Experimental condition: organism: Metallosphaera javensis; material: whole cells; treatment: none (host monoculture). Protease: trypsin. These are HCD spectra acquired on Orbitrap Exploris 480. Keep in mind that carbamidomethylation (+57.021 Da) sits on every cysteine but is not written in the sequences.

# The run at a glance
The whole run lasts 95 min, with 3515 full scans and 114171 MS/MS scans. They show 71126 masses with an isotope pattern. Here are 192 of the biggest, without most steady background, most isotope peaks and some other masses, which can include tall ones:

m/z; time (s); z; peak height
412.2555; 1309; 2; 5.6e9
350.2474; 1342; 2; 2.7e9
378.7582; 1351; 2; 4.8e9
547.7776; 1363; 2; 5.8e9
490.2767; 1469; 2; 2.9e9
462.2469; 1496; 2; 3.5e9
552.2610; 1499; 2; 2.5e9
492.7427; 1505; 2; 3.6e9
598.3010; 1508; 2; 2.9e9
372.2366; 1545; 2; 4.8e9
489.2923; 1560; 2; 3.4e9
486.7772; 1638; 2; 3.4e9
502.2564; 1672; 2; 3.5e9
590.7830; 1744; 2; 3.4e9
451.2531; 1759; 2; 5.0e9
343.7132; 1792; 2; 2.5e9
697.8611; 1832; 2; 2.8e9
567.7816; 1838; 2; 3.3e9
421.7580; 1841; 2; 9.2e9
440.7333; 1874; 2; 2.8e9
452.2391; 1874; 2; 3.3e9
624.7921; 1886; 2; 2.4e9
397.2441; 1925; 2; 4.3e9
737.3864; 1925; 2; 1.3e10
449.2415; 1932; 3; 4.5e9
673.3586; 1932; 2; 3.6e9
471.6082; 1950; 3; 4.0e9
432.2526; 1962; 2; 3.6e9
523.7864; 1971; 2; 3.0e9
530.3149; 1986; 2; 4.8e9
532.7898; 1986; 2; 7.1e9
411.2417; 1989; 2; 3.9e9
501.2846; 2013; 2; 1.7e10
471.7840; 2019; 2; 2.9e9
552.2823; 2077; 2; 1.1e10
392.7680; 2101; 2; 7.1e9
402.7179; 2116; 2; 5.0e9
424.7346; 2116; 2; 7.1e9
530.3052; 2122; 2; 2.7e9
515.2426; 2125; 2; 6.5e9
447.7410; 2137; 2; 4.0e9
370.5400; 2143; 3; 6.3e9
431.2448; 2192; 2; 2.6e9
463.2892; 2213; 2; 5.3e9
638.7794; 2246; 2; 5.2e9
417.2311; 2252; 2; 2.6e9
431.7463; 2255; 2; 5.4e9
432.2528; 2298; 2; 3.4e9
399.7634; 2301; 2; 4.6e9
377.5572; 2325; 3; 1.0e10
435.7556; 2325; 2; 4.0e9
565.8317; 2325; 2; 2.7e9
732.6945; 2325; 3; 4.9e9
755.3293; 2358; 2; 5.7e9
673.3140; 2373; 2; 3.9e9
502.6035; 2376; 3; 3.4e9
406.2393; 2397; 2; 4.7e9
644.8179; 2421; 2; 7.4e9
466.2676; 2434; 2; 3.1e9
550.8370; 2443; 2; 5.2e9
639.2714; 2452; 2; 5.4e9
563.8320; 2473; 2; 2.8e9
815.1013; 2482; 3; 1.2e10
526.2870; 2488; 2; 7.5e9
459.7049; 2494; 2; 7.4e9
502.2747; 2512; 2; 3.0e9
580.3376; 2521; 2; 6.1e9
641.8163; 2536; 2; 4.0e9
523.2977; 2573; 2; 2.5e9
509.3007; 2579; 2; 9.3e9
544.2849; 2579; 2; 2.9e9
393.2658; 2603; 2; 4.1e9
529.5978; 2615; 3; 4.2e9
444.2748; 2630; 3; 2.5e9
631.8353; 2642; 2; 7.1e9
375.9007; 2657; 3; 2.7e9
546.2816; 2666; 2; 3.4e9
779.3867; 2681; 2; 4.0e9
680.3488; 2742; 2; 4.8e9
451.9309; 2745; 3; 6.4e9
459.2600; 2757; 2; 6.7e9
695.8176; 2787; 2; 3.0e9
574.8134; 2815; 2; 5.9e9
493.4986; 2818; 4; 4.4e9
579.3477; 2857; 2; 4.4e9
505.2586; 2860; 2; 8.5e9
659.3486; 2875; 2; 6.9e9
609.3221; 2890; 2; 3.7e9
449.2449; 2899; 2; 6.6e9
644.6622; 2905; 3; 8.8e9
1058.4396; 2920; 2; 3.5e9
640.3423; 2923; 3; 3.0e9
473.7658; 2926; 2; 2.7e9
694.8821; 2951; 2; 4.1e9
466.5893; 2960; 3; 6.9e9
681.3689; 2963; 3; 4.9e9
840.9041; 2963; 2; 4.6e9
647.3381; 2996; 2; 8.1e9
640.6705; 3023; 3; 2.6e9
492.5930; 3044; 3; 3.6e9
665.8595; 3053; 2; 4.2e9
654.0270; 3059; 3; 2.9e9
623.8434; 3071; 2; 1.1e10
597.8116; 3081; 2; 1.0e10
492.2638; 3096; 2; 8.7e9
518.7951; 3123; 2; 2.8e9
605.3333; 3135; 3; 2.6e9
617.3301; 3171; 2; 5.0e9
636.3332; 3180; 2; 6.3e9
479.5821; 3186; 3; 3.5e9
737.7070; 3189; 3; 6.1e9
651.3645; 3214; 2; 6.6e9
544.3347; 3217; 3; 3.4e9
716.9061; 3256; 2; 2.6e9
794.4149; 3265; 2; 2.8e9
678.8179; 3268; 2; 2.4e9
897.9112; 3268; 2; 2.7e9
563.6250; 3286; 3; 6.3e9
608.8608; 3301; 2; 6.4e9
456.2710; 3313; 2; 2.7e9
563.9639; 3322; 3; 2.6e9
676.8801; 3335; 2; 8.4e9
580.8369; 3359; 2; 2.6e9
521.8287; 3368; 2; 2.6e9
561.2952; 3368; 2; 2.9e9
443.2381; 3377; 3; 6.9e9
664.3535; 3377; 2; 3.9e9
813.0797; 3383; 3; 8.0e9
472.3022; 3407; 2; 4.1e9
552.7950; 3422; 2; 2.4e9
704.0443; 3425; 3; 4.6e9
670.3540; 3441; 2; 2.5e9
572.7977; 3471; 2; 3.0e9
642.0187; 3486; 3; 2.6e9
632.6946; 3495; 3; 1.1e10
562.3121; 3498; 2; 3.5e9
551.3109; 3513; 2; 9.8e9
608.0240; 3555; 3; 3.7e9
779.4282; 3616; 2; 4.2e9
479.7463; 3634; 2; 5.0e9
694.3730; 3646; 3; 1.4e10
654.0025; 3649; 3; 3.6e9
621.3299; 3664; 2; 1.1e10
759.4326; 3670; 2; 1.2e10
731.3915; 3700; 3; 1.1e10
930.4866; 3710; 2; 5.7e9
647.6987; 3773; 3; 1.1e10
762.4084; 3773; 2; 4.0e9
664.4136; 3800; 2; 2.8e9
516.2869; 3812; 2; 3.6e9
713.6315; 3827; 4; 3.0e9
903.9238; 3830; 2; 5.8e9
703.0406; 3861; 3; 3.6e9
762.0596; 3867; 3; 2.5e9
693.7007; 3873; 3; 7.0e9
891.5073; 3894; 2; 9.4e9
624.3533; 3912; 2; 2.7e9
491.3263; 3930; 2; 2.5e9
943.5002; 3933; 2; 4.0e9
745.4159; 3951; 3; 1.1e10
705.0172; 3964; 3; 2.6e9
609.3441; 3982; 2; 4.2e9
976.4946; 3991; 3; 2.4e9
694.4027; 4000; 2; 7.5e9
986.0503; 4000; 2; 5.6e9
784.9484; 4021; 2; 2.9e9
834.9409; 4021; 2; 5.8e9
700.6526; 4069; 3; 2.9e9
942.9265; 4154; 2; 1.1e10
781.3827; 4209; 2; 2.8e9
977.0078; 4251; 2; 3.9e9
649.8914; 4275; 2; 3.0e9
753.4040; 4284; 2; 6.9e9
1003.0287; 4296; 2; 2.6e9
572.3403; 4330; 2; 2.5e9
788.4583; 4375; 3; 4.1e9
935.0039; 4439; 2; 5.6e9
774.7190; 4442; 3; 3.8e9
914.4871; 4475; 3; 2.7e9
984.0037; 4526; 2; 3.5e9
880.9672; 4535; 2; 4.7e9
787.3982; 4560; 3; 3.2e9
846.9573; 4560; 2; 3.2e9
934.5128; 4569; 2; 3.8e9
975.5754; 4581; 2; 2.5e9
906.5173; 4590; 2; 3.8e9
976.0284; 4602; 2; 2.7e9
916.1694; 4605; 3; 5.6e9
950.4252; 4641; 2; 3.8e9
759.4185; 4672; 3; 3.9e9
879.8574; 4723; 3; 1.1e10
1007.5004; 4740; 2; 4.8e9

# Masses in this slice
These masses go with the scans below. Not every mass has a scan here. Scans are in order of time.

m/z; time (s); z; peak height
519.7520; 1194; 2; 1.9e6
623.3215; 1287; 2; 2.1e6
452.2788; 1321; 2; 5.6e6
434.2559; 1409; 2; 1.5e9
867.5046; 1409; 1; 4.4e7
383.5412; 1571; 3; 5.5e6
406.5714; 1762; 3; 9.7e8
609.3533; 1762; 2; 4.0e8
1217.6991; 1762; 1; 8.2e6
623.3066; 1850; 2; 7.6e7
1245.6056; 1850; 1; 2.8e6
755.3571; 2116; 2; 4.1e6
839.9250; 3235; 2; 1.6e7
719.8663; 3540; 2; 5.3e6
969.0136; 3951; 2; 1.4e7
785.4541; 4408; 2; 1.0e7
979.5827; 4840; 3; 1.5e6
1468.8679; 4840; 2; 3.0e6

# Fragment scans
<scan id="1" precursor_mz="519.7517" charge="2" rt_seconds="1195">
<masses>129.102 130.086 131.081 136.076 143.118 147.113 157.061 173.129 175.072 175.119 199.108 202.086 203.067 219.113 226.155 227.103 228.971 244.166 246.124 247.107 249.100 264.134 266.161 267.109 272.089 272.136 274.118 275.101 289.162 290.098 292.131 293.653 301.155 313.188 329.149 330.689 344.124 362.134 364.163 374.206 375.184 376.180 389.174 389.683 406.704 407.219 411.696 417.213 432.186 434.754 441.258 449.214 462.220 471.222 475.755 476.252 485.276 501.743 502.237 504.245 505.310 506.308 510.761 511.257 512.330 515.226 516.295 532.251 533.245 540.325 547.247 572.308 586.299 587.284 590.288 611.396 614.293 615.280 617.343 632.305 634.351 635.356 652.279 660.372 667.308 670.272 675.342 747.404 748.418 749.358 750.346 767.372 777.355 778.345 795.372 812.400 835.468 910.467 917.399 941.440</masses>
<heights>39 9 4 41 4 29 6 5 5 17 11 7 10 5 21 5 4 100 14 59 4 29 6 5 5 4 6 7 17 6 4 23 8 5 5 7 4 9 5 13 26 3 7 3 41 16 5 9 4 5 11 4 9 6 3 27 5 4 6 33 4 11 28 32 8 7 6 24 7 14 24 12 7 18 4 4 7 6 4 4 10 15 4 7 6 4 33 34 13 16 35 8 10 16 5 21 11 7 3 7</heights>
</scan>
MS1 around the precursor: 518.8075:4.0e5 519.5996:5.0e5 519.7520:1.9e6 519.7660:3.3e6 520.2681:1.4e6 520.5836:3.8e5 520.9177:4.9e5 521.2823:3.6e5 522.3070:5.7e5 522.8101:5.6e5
Fragment ions: y1 +R = 175.119, y2 +N = 289.162, y4 +EE = 547.247, y5 +K = 675.342, y6 +H = 812.400, y6^2 = 406.704, y7 +E = 941.440, y7^2 = 471.222, b2 +PE = 227.103, b3 +H = 364.163, b6 +KEE = 750.346, y2-NH3 = 272.136, y6-NH3 = 795.372, y7-H2O^2 = 462.220, a2 = 199.108
Call: PEHKEENR
Conf.: 0.99

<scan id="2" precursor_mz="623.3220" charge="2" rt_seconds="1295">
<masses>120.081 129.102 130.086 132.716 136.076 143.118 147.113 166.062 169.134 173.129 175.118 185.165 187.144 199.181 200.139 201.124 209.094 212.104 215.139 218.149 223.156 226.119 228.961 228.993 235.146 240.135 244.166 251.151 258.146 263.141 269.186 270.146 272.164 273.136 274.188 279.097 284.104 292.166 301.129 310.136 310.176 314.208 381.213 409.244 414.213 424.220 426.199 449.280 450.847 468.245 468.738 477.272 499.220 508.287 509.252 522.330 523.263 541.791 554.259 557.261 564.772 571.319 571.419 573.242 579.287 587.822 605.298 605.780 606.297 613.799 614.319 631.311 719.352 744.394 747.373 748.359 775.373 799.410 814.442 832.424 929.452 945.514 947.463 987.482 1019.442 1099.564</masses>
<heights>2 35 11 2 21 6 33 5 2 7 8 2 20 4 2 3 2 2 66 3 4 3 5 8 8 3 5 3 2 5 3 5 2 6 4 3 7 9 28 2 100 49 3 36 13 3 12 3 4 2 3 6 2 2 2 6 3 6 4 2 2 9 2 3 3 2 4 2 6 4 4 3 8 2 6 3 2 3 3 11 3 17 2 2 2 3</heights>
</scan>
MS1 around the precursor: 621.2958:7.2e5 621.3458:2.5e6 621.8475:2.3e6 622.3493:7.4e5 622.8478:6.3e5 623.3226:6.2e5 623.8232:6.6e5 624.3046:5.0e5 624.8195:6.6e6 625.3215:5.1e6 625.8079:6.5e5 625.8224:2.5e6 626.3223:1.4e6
Fragment ions: y1 +K = 147.113, y2 +Y = 310.176, y3 +A = 381.213, y4 +S = 468.245, y5 +H = 605.298, y7 +GG = 719.352, y8 +I = 832.424, y9 +L = 945.514, y10^2 +H = 541.791, b2 +YH = 301.129, b3 +L = 414.213, b9^2 = 468.738, y1-H2O = 129.102, y1-NH3 = 130.086, y2-H2O = 292.166, a2 = 273.136, parent-H2O^2 = 614.319, imm Y = 136.076
Call: YHLIGGHSAYK
Conf.: 0.99

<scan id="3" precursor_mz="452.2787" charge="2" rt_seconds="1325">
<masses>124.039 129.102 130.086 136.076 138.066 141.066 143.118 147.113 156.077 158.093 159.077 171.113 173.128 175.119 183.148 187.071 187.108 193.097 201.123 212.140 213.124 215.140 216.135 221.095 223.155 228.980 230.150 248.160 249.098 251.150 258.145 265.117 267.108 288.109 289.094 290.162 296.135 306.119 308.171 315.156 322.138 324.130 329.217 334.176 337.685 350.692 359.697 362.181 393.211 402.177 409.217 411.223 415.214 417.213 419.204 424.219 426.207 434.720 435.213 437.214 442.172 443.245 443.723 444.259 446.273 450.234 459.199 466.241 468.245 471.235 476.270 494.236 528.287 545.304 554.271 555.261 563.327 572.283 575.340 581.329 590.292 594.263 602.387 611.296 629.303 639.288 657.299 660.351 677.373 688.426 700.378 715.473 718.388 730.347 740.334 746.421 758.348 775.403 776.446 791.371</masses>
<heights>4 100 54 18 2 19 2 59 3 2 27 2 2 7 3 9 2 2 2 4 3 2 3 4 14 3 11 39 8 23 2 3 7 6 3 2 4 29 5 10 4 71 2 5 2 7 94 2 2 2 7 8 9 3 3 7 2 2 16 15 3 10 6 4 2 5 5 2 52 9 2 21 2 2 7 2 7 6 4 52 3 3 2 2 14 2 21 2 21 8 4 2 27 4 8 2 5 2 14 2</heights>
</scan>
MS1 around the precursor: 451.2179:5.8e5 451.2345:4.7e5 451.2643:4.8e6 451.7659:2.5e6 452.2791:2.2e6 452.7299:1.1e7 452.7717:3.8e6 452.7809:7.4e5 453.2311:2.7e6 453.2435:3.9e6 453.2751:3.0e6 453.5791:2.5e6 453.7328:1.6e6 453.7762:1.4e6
Fragment ions: y1 +K = 147.113, y4 +SLE = 476.270, y5 +V = 575.340, y6 +L = 688.426, b2 +SK = 216.135, b3 +L = 329.217, y1-H2O = 129.102, y1-NH3 = 130.086, y2-H2O = 258.145
Call: SKLVSLEK
Conf.: 0.90

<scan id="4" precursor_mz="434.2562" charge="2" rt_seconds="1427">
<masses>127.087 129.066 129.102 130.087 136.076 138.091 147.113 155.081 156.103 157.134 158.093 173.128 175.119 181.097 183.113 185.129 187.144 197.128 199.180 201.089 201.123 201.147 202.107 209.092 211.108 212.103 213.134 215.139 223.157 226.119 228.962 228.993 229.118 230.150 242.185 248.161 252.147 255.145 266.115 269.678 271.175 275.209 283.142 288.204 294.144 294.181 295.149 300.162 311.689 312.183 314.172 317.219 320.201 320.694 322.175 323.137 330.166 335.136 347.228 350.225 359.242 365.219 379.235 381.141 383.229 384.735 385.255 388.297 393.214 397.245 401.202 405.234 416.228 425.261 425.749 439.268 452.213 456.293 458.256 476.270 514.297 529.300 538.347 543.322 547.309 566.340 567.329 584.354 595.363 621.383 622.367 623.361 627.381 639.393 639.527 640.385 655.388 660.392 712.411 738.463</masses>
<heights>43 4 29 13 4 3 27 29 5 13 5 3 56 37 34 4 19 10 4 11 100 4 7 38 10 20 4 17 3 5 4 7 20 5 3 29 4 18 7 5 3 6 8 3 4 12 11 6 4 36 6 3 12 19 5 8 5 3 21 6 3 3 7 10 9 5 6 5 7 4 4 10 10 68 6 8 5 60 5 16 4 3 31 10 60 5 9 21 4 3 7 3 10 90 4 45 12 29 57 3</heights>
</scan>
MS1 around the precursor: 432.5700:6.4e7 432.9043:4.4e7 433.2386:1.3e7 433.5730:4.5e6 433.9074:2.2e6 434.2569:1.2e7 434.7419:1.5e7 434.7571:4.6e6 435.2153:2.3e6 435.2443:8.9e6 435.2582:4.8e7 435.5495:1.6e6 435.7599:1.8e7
Fragment ions: y1 +R = 175.119, y3 +IH = 425.261, y4 +L = 538.347, y4^2 = 269.678, y5 +T = 639.393, y5^2 = 320.201, y6 +V = 738.463, b2 +EV = 229.118, b3 +T = 330.166, y1-NH3 = 158.093, y2-NH3 = 295.149, y5-H2O = 621.383, y5-NH3 = 622.367, y5-NH3^2 = 311.689, b2-H2O = 211.108, a2 = 201.123
Call: EVTLIHR
Conf.: 0.99

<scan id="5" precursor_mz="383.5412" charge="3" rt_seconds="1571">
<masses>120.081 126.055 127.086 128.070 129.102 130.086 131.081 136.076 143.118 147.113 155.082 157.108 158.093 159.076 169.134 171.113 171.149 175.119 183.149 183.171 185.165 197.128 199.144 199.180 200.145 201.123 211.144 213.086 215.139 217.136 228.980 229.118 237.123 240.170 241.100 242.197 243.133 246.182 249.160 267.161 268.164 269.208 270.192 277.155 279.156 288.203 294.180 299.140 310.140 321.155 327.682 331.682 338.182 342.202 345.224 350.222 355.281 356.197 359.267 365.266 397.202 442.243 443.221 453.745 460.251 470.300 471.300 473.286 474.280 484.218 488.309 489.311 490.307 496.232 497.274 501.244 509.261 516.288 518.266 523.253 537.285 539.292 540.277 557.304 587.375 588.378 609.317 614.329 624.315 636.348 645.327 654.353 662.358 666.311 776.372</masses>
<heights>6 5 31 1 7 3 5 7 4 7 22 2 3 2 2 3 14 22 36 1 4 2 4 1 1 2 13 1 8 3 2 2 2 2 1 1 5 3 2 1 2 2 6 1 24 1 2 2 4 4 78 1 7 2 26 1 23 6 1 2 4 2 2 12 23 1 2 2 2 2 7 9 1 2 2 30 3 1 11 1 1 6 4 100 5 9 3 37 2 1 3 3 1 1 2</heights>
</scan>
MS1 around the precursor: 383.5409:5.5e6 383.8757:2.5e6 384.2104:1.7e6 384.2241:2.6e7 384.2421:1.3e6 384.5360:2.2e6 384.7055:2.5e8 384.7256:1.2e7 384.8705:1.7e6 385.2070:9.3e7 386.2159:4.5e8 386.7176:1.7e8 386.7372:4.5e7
Fragment ions: y1 +R = 175.119, y4^2 +TTR = 267.161, y5 +E = 662.358, y5^2 = 331.682, y6^2 +M = 397.202, y7^2 +L = 453.745, y8^2 +E = 518.266, b2 +IE = 243.133, y1-H2O = 157.108, y1-NH3 = 158.093, y4-NH3 = 516.288, y5-NH3 = 645.327, y6-NH3 = 776.372, y8-H2O^2 = 509.261, a2 = 215.139
Call: IELMETTRR
Conf.: 0.90

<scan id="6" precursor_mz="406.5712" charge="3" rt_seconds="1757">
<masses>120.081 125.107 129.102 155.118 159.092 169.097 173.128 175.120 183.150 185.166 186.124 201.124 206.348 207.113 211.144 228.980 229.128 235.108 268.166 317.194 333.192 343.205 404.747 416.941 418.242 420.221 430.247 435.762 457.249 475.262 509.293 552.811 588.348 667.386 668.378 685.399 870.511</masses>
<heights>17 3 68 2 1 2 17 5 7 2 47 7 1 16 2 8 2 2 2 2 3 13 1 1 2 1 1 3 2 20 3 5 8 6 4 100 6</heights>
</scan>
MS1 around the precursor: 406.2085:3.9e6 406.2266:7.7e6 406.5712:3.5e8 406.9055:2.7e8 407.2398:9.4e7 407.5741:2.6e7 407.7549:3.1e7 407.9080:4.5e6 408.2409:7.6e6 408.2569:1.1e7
Fragment ions: y1 +R = 175.120, y3 +AA = 317.194, y4 +T = 418.242, y5 +G = 475.262, y6 +I = 588.348, y7 +P = 685.399, y7^2 = 343.205, y9 +GK = 870.511, y9^2 = 435.762, y10^2 +F = 509.293, y11^2 +S = 552.811, b2 +LS = 201.124, y2-NH3 = 229.128, y5-H2O = 457.249, y7-H2O = 667.386, y7-NH3 = 668.378, a2 = 173.128, internal PI-CO = 183.150, internal GK = 186.124, internal SF-CO = 207.113, internal PI = 211.144, internal SF = 235.108, internal PIG = 268.166, internal FGK = 333.192, internal SFGK = 420.221, internal FGKP = 430.247, imm F = 120.081
Call: LSFGKPIGTAAR
Conf.: 0.99

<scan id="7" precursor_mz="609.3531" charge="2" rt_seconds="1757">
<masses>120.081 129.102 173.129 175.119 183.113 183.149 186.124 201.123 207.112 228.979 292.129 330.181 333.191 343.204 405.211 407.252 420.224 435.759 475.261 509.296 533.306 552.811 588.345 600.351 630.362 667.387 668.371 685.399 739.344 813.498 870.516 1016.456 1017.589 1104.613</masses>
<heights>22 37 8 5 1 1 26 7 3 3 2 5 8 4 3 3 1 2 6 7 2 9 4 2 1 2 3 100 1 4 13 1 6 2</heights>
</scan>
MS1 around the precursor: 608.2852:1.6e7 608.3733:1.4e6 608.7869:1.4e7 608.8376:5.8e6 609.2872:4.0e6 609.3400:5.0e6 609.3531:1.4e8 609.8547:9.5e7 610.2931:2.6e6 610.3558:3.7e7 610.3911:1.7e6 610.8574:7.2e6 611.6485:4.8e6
Same neutral mass as scan 6, in a different charge state and at about the same time. Recurring here: that scan's y5, y6, y7, y7^2, y9, y9^2, y10^2 and y11^2.
Fragment ions: y1 +R = 175.119, y5 = 475.261, y6 +I = 588.345, y7 +P = 685.399, y7^2 = 343.204, y8 +K = 813.498, y8^2 = 407.252, y9 +G = 870.516, y9^2 = 435.759, y10 +F = 1017.589, y10^2 = 509.296, y11 +S = 1104.613, y11^2 = 552.811, b2 +LS = 201.123, b4 +FG = 405.211, b5 +K = 533.306, b6 +P = 630.362, y7-H2O = 667.387, y7-NH3 = 668.371, b2-H2O = 183.113, b3-H2O = 330.181, a2 = 173.129, parent-H2O^2 = 600.351, internal GK = 186.124, internal SFG = 292.129, internal FGK = 333.191, internal SFGK = 420.224, imm F = 120.081
Call: LSFGKPIGTAAR
Conf.: 0.99

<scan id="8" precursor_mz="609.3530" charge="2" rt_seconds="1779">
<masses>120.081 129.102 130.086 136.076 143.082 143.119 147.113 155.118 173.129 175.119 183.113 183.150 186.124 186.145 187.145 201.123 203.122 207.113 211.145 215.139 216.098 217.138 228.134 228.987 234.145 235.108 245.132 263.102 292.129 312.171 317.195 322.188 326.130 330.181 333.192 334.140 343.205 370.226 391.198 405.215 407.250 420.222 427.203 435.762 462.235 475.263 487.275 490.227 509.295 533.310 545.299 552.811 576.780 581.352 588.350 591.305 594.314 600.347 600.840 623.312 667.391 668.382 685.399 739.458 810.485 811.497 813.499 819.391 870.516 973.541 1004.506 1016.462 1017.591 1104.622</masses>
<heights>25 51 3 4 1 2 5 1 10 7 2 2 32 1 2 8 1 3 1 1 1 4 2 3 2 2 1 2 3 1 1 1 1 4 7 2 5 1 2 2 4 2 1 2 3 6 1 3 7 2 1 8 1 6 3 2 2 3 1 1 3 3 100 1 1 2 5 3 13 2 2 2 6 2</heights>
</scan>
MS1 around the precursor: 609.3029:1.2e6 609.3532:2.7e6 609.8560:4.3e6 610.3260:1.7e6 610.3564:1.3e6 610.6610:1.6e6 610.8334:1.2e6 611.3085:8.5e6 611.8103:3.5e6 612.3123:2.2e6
Same precursor as scan 7 and at about the same time. The peaks in common include that scan's y8, y8^2, y9, y9^2, y10, y10^2, y11 and y11^2.
Fragment ions: y1 +R = 175.119, y3 +AA = 317.195, y5 +GT = 475.263, y6 +I = 588.350, y7 +P = 685.399, y7^2 = 343.205, y8 +K = 813.499, y8^2 = 407.250, y9 +G = 870.516, y9^2 = 435.762, y10 +F = 1017.591, y10^2 = 509.295, y11 +S = 1104.622, y11^2 = 552.811, b2 +LS = 201.123, b4 +FG = 405.215, b5 +K = 533.310, y7-H2O = 667.391, y7-NH3 = 668.382, b2-H2O = 183.113, b3-H2O = 330.181, a2 = 173.129, parent-H2O^2 = 600.347, parent-NH3^2 = 600.840, internal AA = 143.082, internal PI-CO = 183.150, internal GK = 186.124, internal SF-CO = 207.113, internal PI = 211.145, internal SF = 235.108, internal SFG = 292.129, internal FGK = 333.192, internal SFGK = 420.222, imm F = 120.081
Call: LSFGKPIGTAAR
Conf.: 0.99

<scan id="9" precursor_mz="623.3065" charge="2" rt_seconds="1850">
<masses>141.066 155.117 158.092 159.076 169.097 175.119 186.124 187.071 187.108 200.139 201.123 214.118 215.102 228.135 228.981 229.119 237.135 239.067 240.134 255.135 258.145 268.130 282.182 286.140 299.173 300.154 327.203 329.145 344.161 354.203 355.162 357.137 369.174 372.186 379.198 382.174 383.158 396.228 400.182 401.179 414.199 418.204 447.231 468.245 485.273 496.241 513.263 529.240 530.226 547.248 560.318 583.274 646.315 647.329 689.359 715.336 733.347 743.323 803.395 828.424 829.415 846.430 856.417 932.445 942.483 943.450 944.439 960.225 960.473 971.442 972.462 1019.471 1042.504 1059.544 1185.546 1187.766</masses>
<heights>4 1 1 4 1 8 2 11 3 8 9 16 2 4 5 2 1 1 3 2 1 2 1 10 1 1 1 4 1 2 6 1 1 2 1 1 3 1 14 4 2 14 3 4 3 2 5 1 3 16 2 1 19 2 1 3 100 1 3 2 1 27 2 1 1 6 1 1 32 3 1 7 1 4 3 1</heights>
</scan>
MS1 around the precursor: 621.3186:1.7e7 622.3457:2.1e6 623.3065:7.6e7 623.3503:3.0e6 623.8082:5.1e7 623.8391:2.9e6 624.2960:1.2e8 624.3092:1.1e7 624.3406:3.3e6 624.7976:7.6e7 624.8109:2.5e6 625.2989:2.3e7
Fragment ions: y1 +R = 175.119, y4 +GGE = 418.204, y5 +E = 547.248, y6 +V = 646.315, y7 +S = 733.347, y8 +I = 846.430, y9 +N = 960.473, y10 +V = 1059.544, b2 +AD = 187.071, b3 +V = 286.140, b4 +N = 400.182, b5 +I = 513.263, y1-NH3 = 158.092, y3-NH3 = 344.161, y4-NH3 = 401.179, y5-H2O = 529.240, y5-NH3 = 530.226, y7-H2O = 715.336, y9-NH3 = 943.450, b3-H2O = 268.130, b4-H2O = 382.174, b4-NH3 = 383.158, b5-NH3 = 496.241, b6-NH3 = 583.274, a2 = 159.076, a3 = 258.145, a4 = 372.186, a5 = 485.273, internal SV-H2O = 169.097, internal VN-CO = 186.124, internal SV = 187.108, internal NI-CO = 200.139, internal IS = 201.123, internal VN = 214.118, internal DV = 215.102, internal NI = 228.135, internal VE = 229.119, internal VNI = 327.203, internal DVN = 329.145
Call: ADVNISVEGGER
Conf.: 0.99

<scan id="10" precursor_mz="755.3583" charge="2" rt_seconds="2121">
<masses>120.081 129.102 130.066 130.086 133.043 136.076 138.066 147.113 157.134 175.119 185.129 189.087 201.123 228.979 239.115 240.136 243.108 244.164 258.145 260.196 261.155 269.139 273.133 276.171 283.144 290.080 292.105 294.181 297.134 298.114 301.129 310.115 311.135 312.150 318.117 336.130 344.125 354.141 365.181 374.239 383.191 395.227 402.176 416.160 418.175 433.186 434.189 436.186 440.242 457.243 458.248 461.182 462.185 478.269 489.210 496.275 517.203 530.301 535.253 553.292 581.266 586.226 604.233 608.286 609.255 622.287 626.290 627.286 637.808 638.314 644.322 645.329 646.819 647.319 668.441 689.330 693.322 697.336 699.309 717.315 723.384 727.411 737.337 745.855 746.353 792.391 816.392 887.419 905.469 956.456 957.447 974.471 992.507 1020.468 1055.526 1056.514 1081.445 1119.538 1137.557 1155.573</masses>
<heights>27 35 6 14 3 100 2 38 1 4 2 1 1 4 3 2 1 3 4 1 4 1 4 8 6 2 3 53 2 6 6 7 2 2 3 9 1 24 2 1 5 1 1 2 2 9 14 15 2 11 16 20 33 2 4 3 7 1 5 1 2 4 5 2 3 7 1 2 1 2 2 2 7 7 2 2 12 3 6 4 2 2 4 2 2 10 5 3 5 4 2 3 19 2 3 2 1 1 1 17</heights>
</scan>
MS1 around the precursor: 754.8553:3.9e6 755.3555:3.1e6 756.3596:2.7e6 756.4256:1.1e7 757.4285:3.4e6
Fragment ions: y1 +K = 147.113, y3 +CE = 436.186, y4 +V = 535.253, y5 +S = 622.287, y6 +A = 693.322, y7 +V = 792.391, y8 +L = 905.469, y9 +S = 992.507, y10 +Y = 1155.573, y11^2 +H = 646.819, y12^2 +T = 697.336, b3 +DTH = 354.141, b4 +Y = 517.203, b5 +S = 604.233, b6 +L = 717.315, b7 +V = 816.392, b8 +A = 887.419, y1-H2O = 129.102, y1-NH3 = 130.086, y2-H2O = 258.145, y3-H2O = 418.175, y10-H2O = 1137.557, y11-H2O^2 = 637.808, y11-NH3^2 = 638.314, b3-H2O = 336.130, b5-H2O = 586.226, b6-H2O = 699.309, b9-H2O = 956.456, b10-H2O = 1055.526, a2 = 189.087, a4 = 489.210, parent-H2O^2 = 745.855, internal SL = 201.123, internal TH = 239.115, internal HY-CO = 273.133, internal CE = 290.080, internal HY = 301.129, internal THY = 402.176, imm C(cam) = 133.043, imm Y = 136.076, y11^2 M+1 = 647.319, parent-H2O^2 M+1 = 746.353
Call: DTHYSLVASVCEK with an M+1 precursor
Conf.: 0.99

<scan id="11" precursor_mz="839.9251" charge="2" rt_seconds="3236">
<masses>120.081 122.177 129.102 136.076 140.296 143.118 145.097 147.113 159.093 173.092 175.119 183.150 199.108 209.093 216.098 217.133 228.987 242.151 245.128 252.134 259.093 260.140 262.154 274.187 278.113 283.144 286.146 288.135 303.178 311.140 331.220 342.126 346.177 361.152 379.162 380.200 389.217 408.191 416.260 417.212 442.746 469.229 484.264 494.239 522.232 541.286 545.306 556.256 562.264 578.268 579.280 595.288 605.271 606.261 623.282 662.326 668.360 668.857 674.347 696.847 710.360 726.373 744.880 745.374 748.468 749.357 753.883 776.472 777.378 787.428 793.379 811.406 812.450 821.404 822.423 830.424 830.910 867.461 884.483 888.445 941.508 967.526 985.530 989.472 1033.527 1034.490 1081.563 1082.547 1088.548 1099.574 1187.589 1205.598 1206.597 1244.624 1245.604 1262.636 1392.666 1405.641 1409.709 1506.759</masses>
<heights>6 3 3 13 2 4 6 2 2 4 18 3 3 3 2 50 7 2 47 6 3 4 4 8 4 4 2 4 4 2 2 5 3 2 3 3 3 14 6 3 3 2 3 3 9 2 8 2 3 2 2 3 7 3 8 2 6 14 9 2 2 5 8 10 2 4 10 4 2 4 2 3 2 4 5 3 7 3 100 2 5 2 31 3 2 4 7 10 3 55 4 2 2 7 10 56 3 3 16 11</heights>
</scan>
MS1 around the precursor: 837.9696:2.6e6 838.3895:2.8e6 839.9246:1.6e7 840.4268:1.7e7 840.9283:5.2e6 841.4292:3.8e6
Fragment ions: y1 +R = 175.119, y2 +Q = 303.178, y3 +I = 416.260, y4 +E = 545.306, y5 +E = 674.347, y6 +I = 787.428, y7 +P = 884.483, y7^2 = 442.746, y8 +T = 985.530, y9 +N = 1099.574, y10 +Y = 1262.636, y11 +F = 1409.709, y12 +P = 1506.759, y12^2 = 753.883, b2 +AT = 173.092, b4 +PF = 417.212, y7-NH3 = 867.461, y8-H2O = 967.526, y8-H2O^2 = 484.264, y9-H2O = 1081.563, y9-NH3 = 1082.547, y9-H2O^2 = 541.286, y10-H2O = 1244.624, y10-NH3 = 1245.604, y11-NH3 = 1392.666, y11-NH3^2 = 696.847, y12-H2O^2 = 744.880, y12-NH3^2 = 745.374, b3-H2O = 252.134, b5-H2O = 562.264, a2 = 145.097, a3 = 242.151, a4 = 389.217, internal TP = 199.108, internal NT = 216.098, internal PF-CO = 217.133, internal PF = 245.128, internal EE = 259.093, internal YN = 278.113, internal FY-CO = 283.144, internal FY = 311.140, internal TPF = 346.177, internal YNT-H2O = 361.152, internal YNT = 379.162, internal PFY = 408.191, internal PIEE = 469.229, internal PFYN = 522.232, internal PFYNT = 623.282, imm F = 120.081, imm Y = 136.076
Call: ATPFYNTPIEEIQR
Conf.: 0.99

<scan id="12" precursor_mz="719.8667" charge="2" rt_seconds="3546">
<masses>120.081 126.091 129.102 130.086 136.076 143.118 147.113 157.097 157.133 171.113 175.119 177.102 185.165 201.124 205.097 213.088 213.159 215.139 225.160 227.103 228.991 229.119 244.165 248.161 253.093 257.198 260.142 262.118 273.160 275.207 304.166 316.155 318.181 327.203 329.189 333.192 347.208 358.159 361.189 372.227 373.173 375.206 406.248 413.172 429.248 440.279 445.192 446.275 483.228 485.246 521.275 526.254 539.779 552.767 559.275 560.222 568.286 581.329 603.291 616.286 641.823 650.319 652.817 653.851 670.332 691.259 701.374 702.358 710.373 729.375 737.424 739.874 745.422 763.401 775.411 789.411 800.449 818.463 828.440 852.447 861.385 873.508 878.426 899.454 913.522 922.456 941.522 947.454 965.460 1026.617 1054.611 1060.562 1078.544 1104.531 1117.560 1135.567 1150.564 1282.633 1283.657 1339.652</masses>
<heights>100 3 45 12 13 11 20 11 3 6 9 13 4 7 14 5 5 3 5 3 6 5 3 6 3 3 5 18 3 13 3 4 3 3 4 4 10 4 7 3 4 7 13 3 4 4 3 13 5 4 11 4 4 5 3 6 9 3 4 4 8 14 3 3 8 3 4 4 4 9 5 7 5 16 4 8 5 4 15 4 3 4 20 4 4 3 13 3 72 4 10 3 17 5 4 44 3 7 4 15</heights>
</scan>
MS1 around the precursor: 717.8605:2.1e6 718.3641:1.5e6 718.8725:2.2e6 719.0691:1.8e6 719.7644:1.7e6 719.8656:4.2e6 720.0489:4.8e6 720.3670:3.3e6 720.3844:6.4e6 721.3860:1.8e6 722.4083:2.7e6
Fragment ions: y1 +K = 147.113, y2 +K = 275.207, y3 +M = 406.248, y4 +D = 521.275, y5 +E = 650.319, y6 +I = 763.401, y7 +D = 878.426, y8 +S = 965.460, y9 +L = 1078.544, y9^2 = 539.779, y10 +G = 1135.567, y10^2 = 568.286, y11 +F = 1282.633, y11^2 = 641.823, y12 +G = 1339.652, y12^2 = 670.332, b2 +VG = 157.097, b3 +F = 304.166, b4 +G = 361.189, b8 = 789.411, y1-NH3 = 130.086, y2-H2O = 257.198, y8-H2O = 947.454, y10-H2O = 1117.560, a2 = 129.102, a4 = 333.192, internal GL-CO = 143.118, internal GL = 171.113, internal GF-CO = 177.102, internal LS = 201.124, internal GF = 205.097, internal DI = 229.119, internal MK = 260.142, internal GFG = 262.118, internal FGL = 318.181, internal DIE = 358.159, internal GLSD = 373.173, internal SDIE = 445.192, imm F = 120.081
Call: VGFGLSDIEDMKK
Conf.: 0.99

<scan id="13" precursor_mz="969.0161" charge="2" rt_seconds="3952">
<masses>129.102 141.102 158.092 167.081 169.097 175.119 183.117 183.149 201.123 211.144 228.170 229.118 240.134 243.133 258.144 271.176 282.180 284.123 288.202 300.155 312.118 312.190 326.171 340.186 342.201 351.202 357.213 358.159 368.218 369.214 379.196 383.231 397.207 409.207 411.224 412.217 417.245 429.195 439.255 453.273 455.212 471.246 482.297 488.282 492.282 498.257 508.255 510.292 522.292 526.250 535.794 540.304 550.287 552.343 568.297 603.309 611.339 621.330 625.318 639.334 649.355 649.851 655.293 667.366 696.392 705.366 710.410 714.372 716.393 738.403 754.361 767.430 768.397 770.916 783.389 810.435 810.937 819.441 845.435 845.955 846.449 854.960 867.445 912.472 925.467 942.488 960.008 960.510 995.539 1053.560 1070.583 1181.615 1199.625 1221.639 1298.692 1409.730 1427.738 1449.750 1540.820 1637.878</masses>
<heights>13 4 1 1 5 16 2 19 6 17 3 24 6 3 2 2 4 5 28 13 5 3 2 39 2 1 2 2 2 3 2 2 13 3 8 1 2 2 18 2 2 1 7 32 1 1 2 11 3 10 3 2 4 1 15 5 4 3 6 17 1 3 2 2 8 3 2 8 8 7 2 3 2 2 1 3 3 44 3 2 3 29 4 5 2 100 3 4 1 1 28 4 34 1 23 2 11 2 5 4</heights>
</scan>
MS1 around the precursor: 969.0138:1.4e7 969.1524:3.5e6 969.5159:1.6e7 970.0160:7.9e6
Fragment ions: y1 +R = 175.119, y2 +I = 288.202, y3 +E = 417.245, y4 +A = 488.282, y5 +D = 603.309, y6 +L = 716.393, y7 +E = 845.435, y8 +P = 942.488, y9 +K = 1070.583, y9^2 = 535.794, y10 +E = 1199.625, y11 +V = 1298.692, y11^2 = 649.851, y12 +E = 1427.738, y12^2 = 714.372, y13 +L = 1540.820, y13^2 = 770.916, y14 +P = 1637.878, y14^2 = 819.441, y15^2 +A = 854.960, y16^2 +D = 912.472, b2 +ID = 229.118, b3 +A = 300.155, b4 +P = 397.207, b5 +L = 510.292, b6 +E = 639.334, b7 +V = 738.403, b8 +E = 867.445, b9 +K = 995.539, b11 +PE = 1221.639, b13 +LD = 1449.750, y1-NH3 = 158.092, y2-NH3 = 271.176, y8-NH3 = 925.467, y9-NH3 = 1053.560, y10-H2O = 1181.615, y12-H2O = 1409.730, y12-H2O^2 = 705.366, y14-H2O^2 = 810.435, y15-H2O^2 = 845.955, y15-NH3^2 = 846.449, b4-H2O = 379.196, b5-H2O = 492.282, a2 = 201.123, a4 = 369.214, a5 = 482.297, a6 = 611.339, a7 = 710.410, parent-H2O^2 = 960.008, internal AP-CO = 141.102, internal AP = 169.097, internal PL-CO = 183.149, internal PL = 211.144, internal EK-H2O = 240.134, internal LE = 243.133, internal EK = 258.144, internal APL = 282.180, internal DAP = 284.123, internal PLE = 340.186, internal LEV = 342.201, internal VEK = 357.213, internal EVE = 358.159, internal APLE = 411.224, internal ELDA = 429.195, internal PLEV = 439.255, internal PELD = 455.212, internal LEVE = 471.246, internal PELDA = 526.250, internal PLEVE = 568.297, internal PELDAE = 655.293, internal PLEVEK = 696.392, y14-H2O^2 M+1 = 810.937, parent-H2O^2 M+1 = 960.510
Call: IDAPLEVEKPELDAEIR
Conf.: 0.99

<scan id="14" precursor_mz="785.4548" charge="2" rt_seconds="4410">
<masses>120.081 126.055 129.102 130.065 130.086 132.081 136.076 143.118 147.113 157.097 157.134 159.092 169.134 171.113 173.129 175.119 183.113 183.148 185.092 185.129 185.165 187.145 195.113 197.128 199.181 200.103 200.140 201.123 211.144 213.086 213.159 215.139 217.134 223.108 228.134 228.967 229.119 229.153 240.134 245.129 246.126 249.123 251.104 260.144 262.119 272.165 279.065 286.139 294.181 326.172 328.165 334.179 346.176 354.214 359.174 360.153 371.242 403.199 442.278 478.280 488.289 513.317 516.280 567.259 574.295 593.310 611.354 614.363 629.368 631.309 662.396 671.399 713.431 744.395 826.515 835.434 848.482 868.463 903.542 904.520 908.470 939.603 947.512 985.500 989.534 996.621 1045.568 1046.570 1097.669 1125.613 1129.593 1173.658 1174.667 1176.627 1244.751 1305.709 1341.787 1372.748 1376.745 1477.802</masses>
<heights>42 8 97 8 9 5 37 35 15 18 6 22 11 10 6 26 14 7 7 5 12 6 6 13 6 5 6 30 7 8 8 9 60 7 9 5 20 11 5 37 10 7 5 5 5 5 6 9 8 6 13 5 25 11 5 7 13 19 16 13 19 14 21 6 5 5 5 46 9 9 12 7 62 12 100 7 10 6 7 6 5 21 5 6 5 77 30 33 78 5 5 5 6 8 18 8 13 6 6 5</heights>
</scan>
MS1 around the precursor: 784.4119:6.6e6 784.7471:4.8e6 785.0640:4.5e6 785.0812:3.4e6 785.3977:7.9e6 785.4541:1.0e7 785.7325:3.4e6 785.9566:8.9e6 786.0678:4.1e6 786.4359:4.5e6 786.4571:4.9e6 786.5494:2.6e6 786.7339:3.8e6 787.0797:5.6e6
Fragment ions: y1 +R = 175.119, y3 +PV = 371.242, y4 +A = 442.278, y5 +A = 513.317, y6 +T = 614.363, y7 +V = 713.431, y8 +I = 826.515, y9 +I = 939.603, y10 +G = 996.621, y11 +T = 1097.669, y13 +PF = 1341.787, y13^2 = 671.399, b2 +LD = 229.119, b3 +P = 326.172, b6 +FTG = 631.309, b7 +I = 744.395, y3-NH3 = 354.214, y13-H2O^2 = 662.396, a2 = 201.123, internal GI-CO = 143.118, internal PV-CO = 169.134, internal GI = 171.113, internal DP-CO = 185.092, internal IV-CO = 185.165, internal PV = 197.128, internal DP = 213.086, internal IV = 213.159, internal PF-CO = 217.134, internal AAP = 240.134, internal PF = 245.129, internal FT = 249.123, internal PFT-H2O = 328.165, internal PFT = 346.176, internal DPF = 360.153, internal PFTG = 403.199, internal PFTGI = 516.280, internal PFTGII = 629.368, imm F = 120.081
Call: LDPFTGIIVTAAPVR
Conf.: 0.99

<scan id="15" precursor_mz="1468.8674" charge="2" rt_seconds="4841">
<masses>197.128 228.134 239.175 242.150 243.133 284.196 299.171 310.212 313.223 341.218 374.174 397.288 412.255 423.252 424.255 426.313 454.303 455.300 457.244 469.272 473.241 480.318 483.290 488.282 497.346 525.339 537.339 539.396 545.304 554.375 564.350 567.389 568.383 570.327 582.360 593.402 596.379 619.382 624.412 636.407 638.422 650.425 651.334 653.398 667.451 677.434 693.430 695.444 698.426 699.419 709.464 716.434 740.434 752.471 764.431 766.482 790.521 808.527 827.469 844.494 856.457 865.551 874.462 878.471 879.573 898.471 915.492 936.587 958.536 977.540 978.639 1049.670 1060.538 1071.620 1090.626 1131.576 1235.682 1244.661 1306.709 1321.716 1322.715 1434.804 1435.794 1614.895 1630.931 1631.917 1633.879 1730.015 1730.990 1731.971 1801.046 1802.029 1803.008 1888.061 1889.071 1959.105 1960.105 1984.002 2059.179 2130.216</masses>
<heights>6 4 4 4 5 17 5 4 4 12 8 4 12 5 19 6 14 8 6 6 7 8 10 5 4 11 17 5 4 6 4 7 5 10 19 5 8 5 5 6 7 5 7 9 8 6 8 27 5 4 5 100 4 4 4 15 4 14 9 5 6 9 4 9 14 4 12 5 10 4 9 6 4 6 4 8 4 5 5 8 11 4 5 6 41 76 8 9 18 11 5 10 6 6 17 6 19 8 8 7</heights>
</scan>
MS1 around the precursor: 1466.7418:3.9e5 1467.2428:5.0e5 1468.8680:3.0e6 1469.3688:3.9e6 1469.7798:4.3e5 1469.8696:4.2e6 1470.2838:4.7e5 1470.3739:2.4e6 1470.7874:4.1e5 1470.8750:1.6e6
Fragment ions: y3 +YIK = 423.252, y5 +PV = 619.382, y6 +P = 716.434, y7 +Q = 844.494, y8 +N = 958.536, y9 +L = 1071.620, y11 +SY = 1321.716, y12 +I = 1434.804, y14 +PV = 1630.931, y15 +V = 1730.015, y16 +A = 1801.046, y17 +S = 1888.061, y18 +A = 1959.105, b3 +GIL = 284.196, b4 +I = 397.288, b5 +G = 454.303, b6 +I = 567.389, b7 +G = 624.412, b8 +A = 695.444, b9 +L = 808.527, b10 +A = 879.573, b11 +V = 978.639, b12 +A = 1049.670, y6-NH3 = 699.419, y7-NH3 = 827.469, b8-H2O = 677.434, b9-H2O = 790.521, a6 = 539.396, a8 = 667.451, internal GIG = 228.134, internal IGA = 242.150, internal GIGA = 299.171, internal PVI = 310.212, internal IGIG = 341.218, internal PPVY = 457.244, internal PPVYI = 570.327, y11 M+1 = 1322.715
Call: GILIGIGALAVASAVPVISYLNQPPVYIK
Conf.: 0.99

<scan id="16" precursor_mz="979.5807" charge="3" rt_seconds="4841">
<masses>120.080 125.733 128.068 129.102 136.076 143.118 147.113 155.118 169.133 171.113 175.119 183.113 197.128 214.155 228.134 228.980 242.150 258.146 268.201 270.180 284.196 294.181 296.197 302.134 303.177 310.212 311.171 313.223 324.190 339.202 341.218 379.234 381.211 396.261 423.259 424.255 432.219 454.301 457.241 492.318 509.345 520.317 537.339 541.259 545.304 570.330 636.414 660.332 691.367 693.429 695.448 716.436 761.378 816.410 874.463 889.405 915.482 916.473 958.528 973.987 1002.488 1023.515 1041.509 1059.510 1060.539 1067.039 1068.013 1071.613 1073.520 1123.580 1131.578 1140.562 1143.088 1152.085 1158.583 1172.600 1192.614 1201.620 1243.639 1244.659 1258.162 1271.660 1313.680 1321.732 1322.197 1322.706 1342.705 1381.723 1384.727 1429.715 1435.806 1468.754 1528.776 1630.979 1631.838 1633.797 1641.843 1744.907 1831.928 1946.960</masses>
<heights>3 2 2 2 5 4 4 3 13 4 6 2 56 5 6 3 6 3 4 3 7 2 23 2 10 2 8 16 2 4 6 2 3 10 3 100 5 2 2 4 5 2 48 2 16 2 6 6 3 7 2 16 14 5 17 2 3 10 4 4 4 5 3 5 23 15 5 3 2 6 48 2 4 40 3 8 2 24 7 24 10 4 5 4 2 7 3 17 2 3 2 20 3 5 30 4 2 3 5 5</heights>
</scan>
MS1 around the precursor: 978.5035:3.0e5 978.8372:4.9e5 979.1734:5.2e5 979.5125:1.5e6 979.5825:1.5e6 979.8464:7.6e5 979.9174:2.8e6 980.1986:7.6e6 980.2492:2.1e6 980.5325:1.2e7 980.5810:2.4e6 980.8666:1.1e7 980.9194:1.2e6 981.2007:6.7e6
The same neutral mass as scan 15, in a different charge state and at about the same time. Recurring here: that scan's b3, b5, b8, y3, y6, y8, y9 and y11.
Fragment ions: y1 +K = 147.113, y3 +YI = 423.259, y6 +PPV = 716.436, y8 +NQ = 958.528, y9 +L = 1071.613, y11 +SY = 1321.732, b2 +GI = 171.113, b3 +L = 284.196, b5 +IG = 454.301, b8 +IGA = 695.448, y1-H2O = 129.102, a2 = 143.118, imm Y = 136.076
Call: GILIGIGALAVASAVPVISYLNQPPVYIK
Conf.: 0.90

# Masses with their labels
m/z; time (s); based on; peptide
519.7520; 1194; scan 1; PEHKEENR
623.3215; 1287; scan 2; YHLIGGHSAYK
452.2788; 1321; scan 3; SKLVSLEK
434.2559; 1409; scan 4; EVTLIHR
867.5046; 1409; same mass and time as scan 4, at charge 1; EVTLIHR
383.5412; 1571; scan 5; IELMETTRR
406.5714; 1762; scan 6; LSFGKPIGTAAR
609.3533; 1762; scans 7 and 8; LSFGKPIGTAAR
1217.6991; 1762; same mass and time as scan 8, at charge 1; LSFGKPIGTAAR
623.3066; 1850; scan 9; ADVNISVEGGER
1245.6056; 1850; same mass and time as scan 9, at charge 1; ADVNISVEGGER
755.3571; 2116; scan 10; DTHYSLVASVCEK with an M+1 precursor
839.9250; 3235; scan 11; ATPFYNTPIEEIQR
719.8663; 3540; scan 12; VGFGLSDIEDMKK
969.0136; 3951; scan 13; IDAPLEVEKPELDAEIR
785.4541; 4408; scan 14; LDPFTGIIVTAAPVR
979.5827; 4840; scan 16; GILIGIGALAVASAVPVISYLNQPPVYIK
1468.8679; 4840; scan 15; GILIGIGALAVASAVPVISYLNQPPVYIK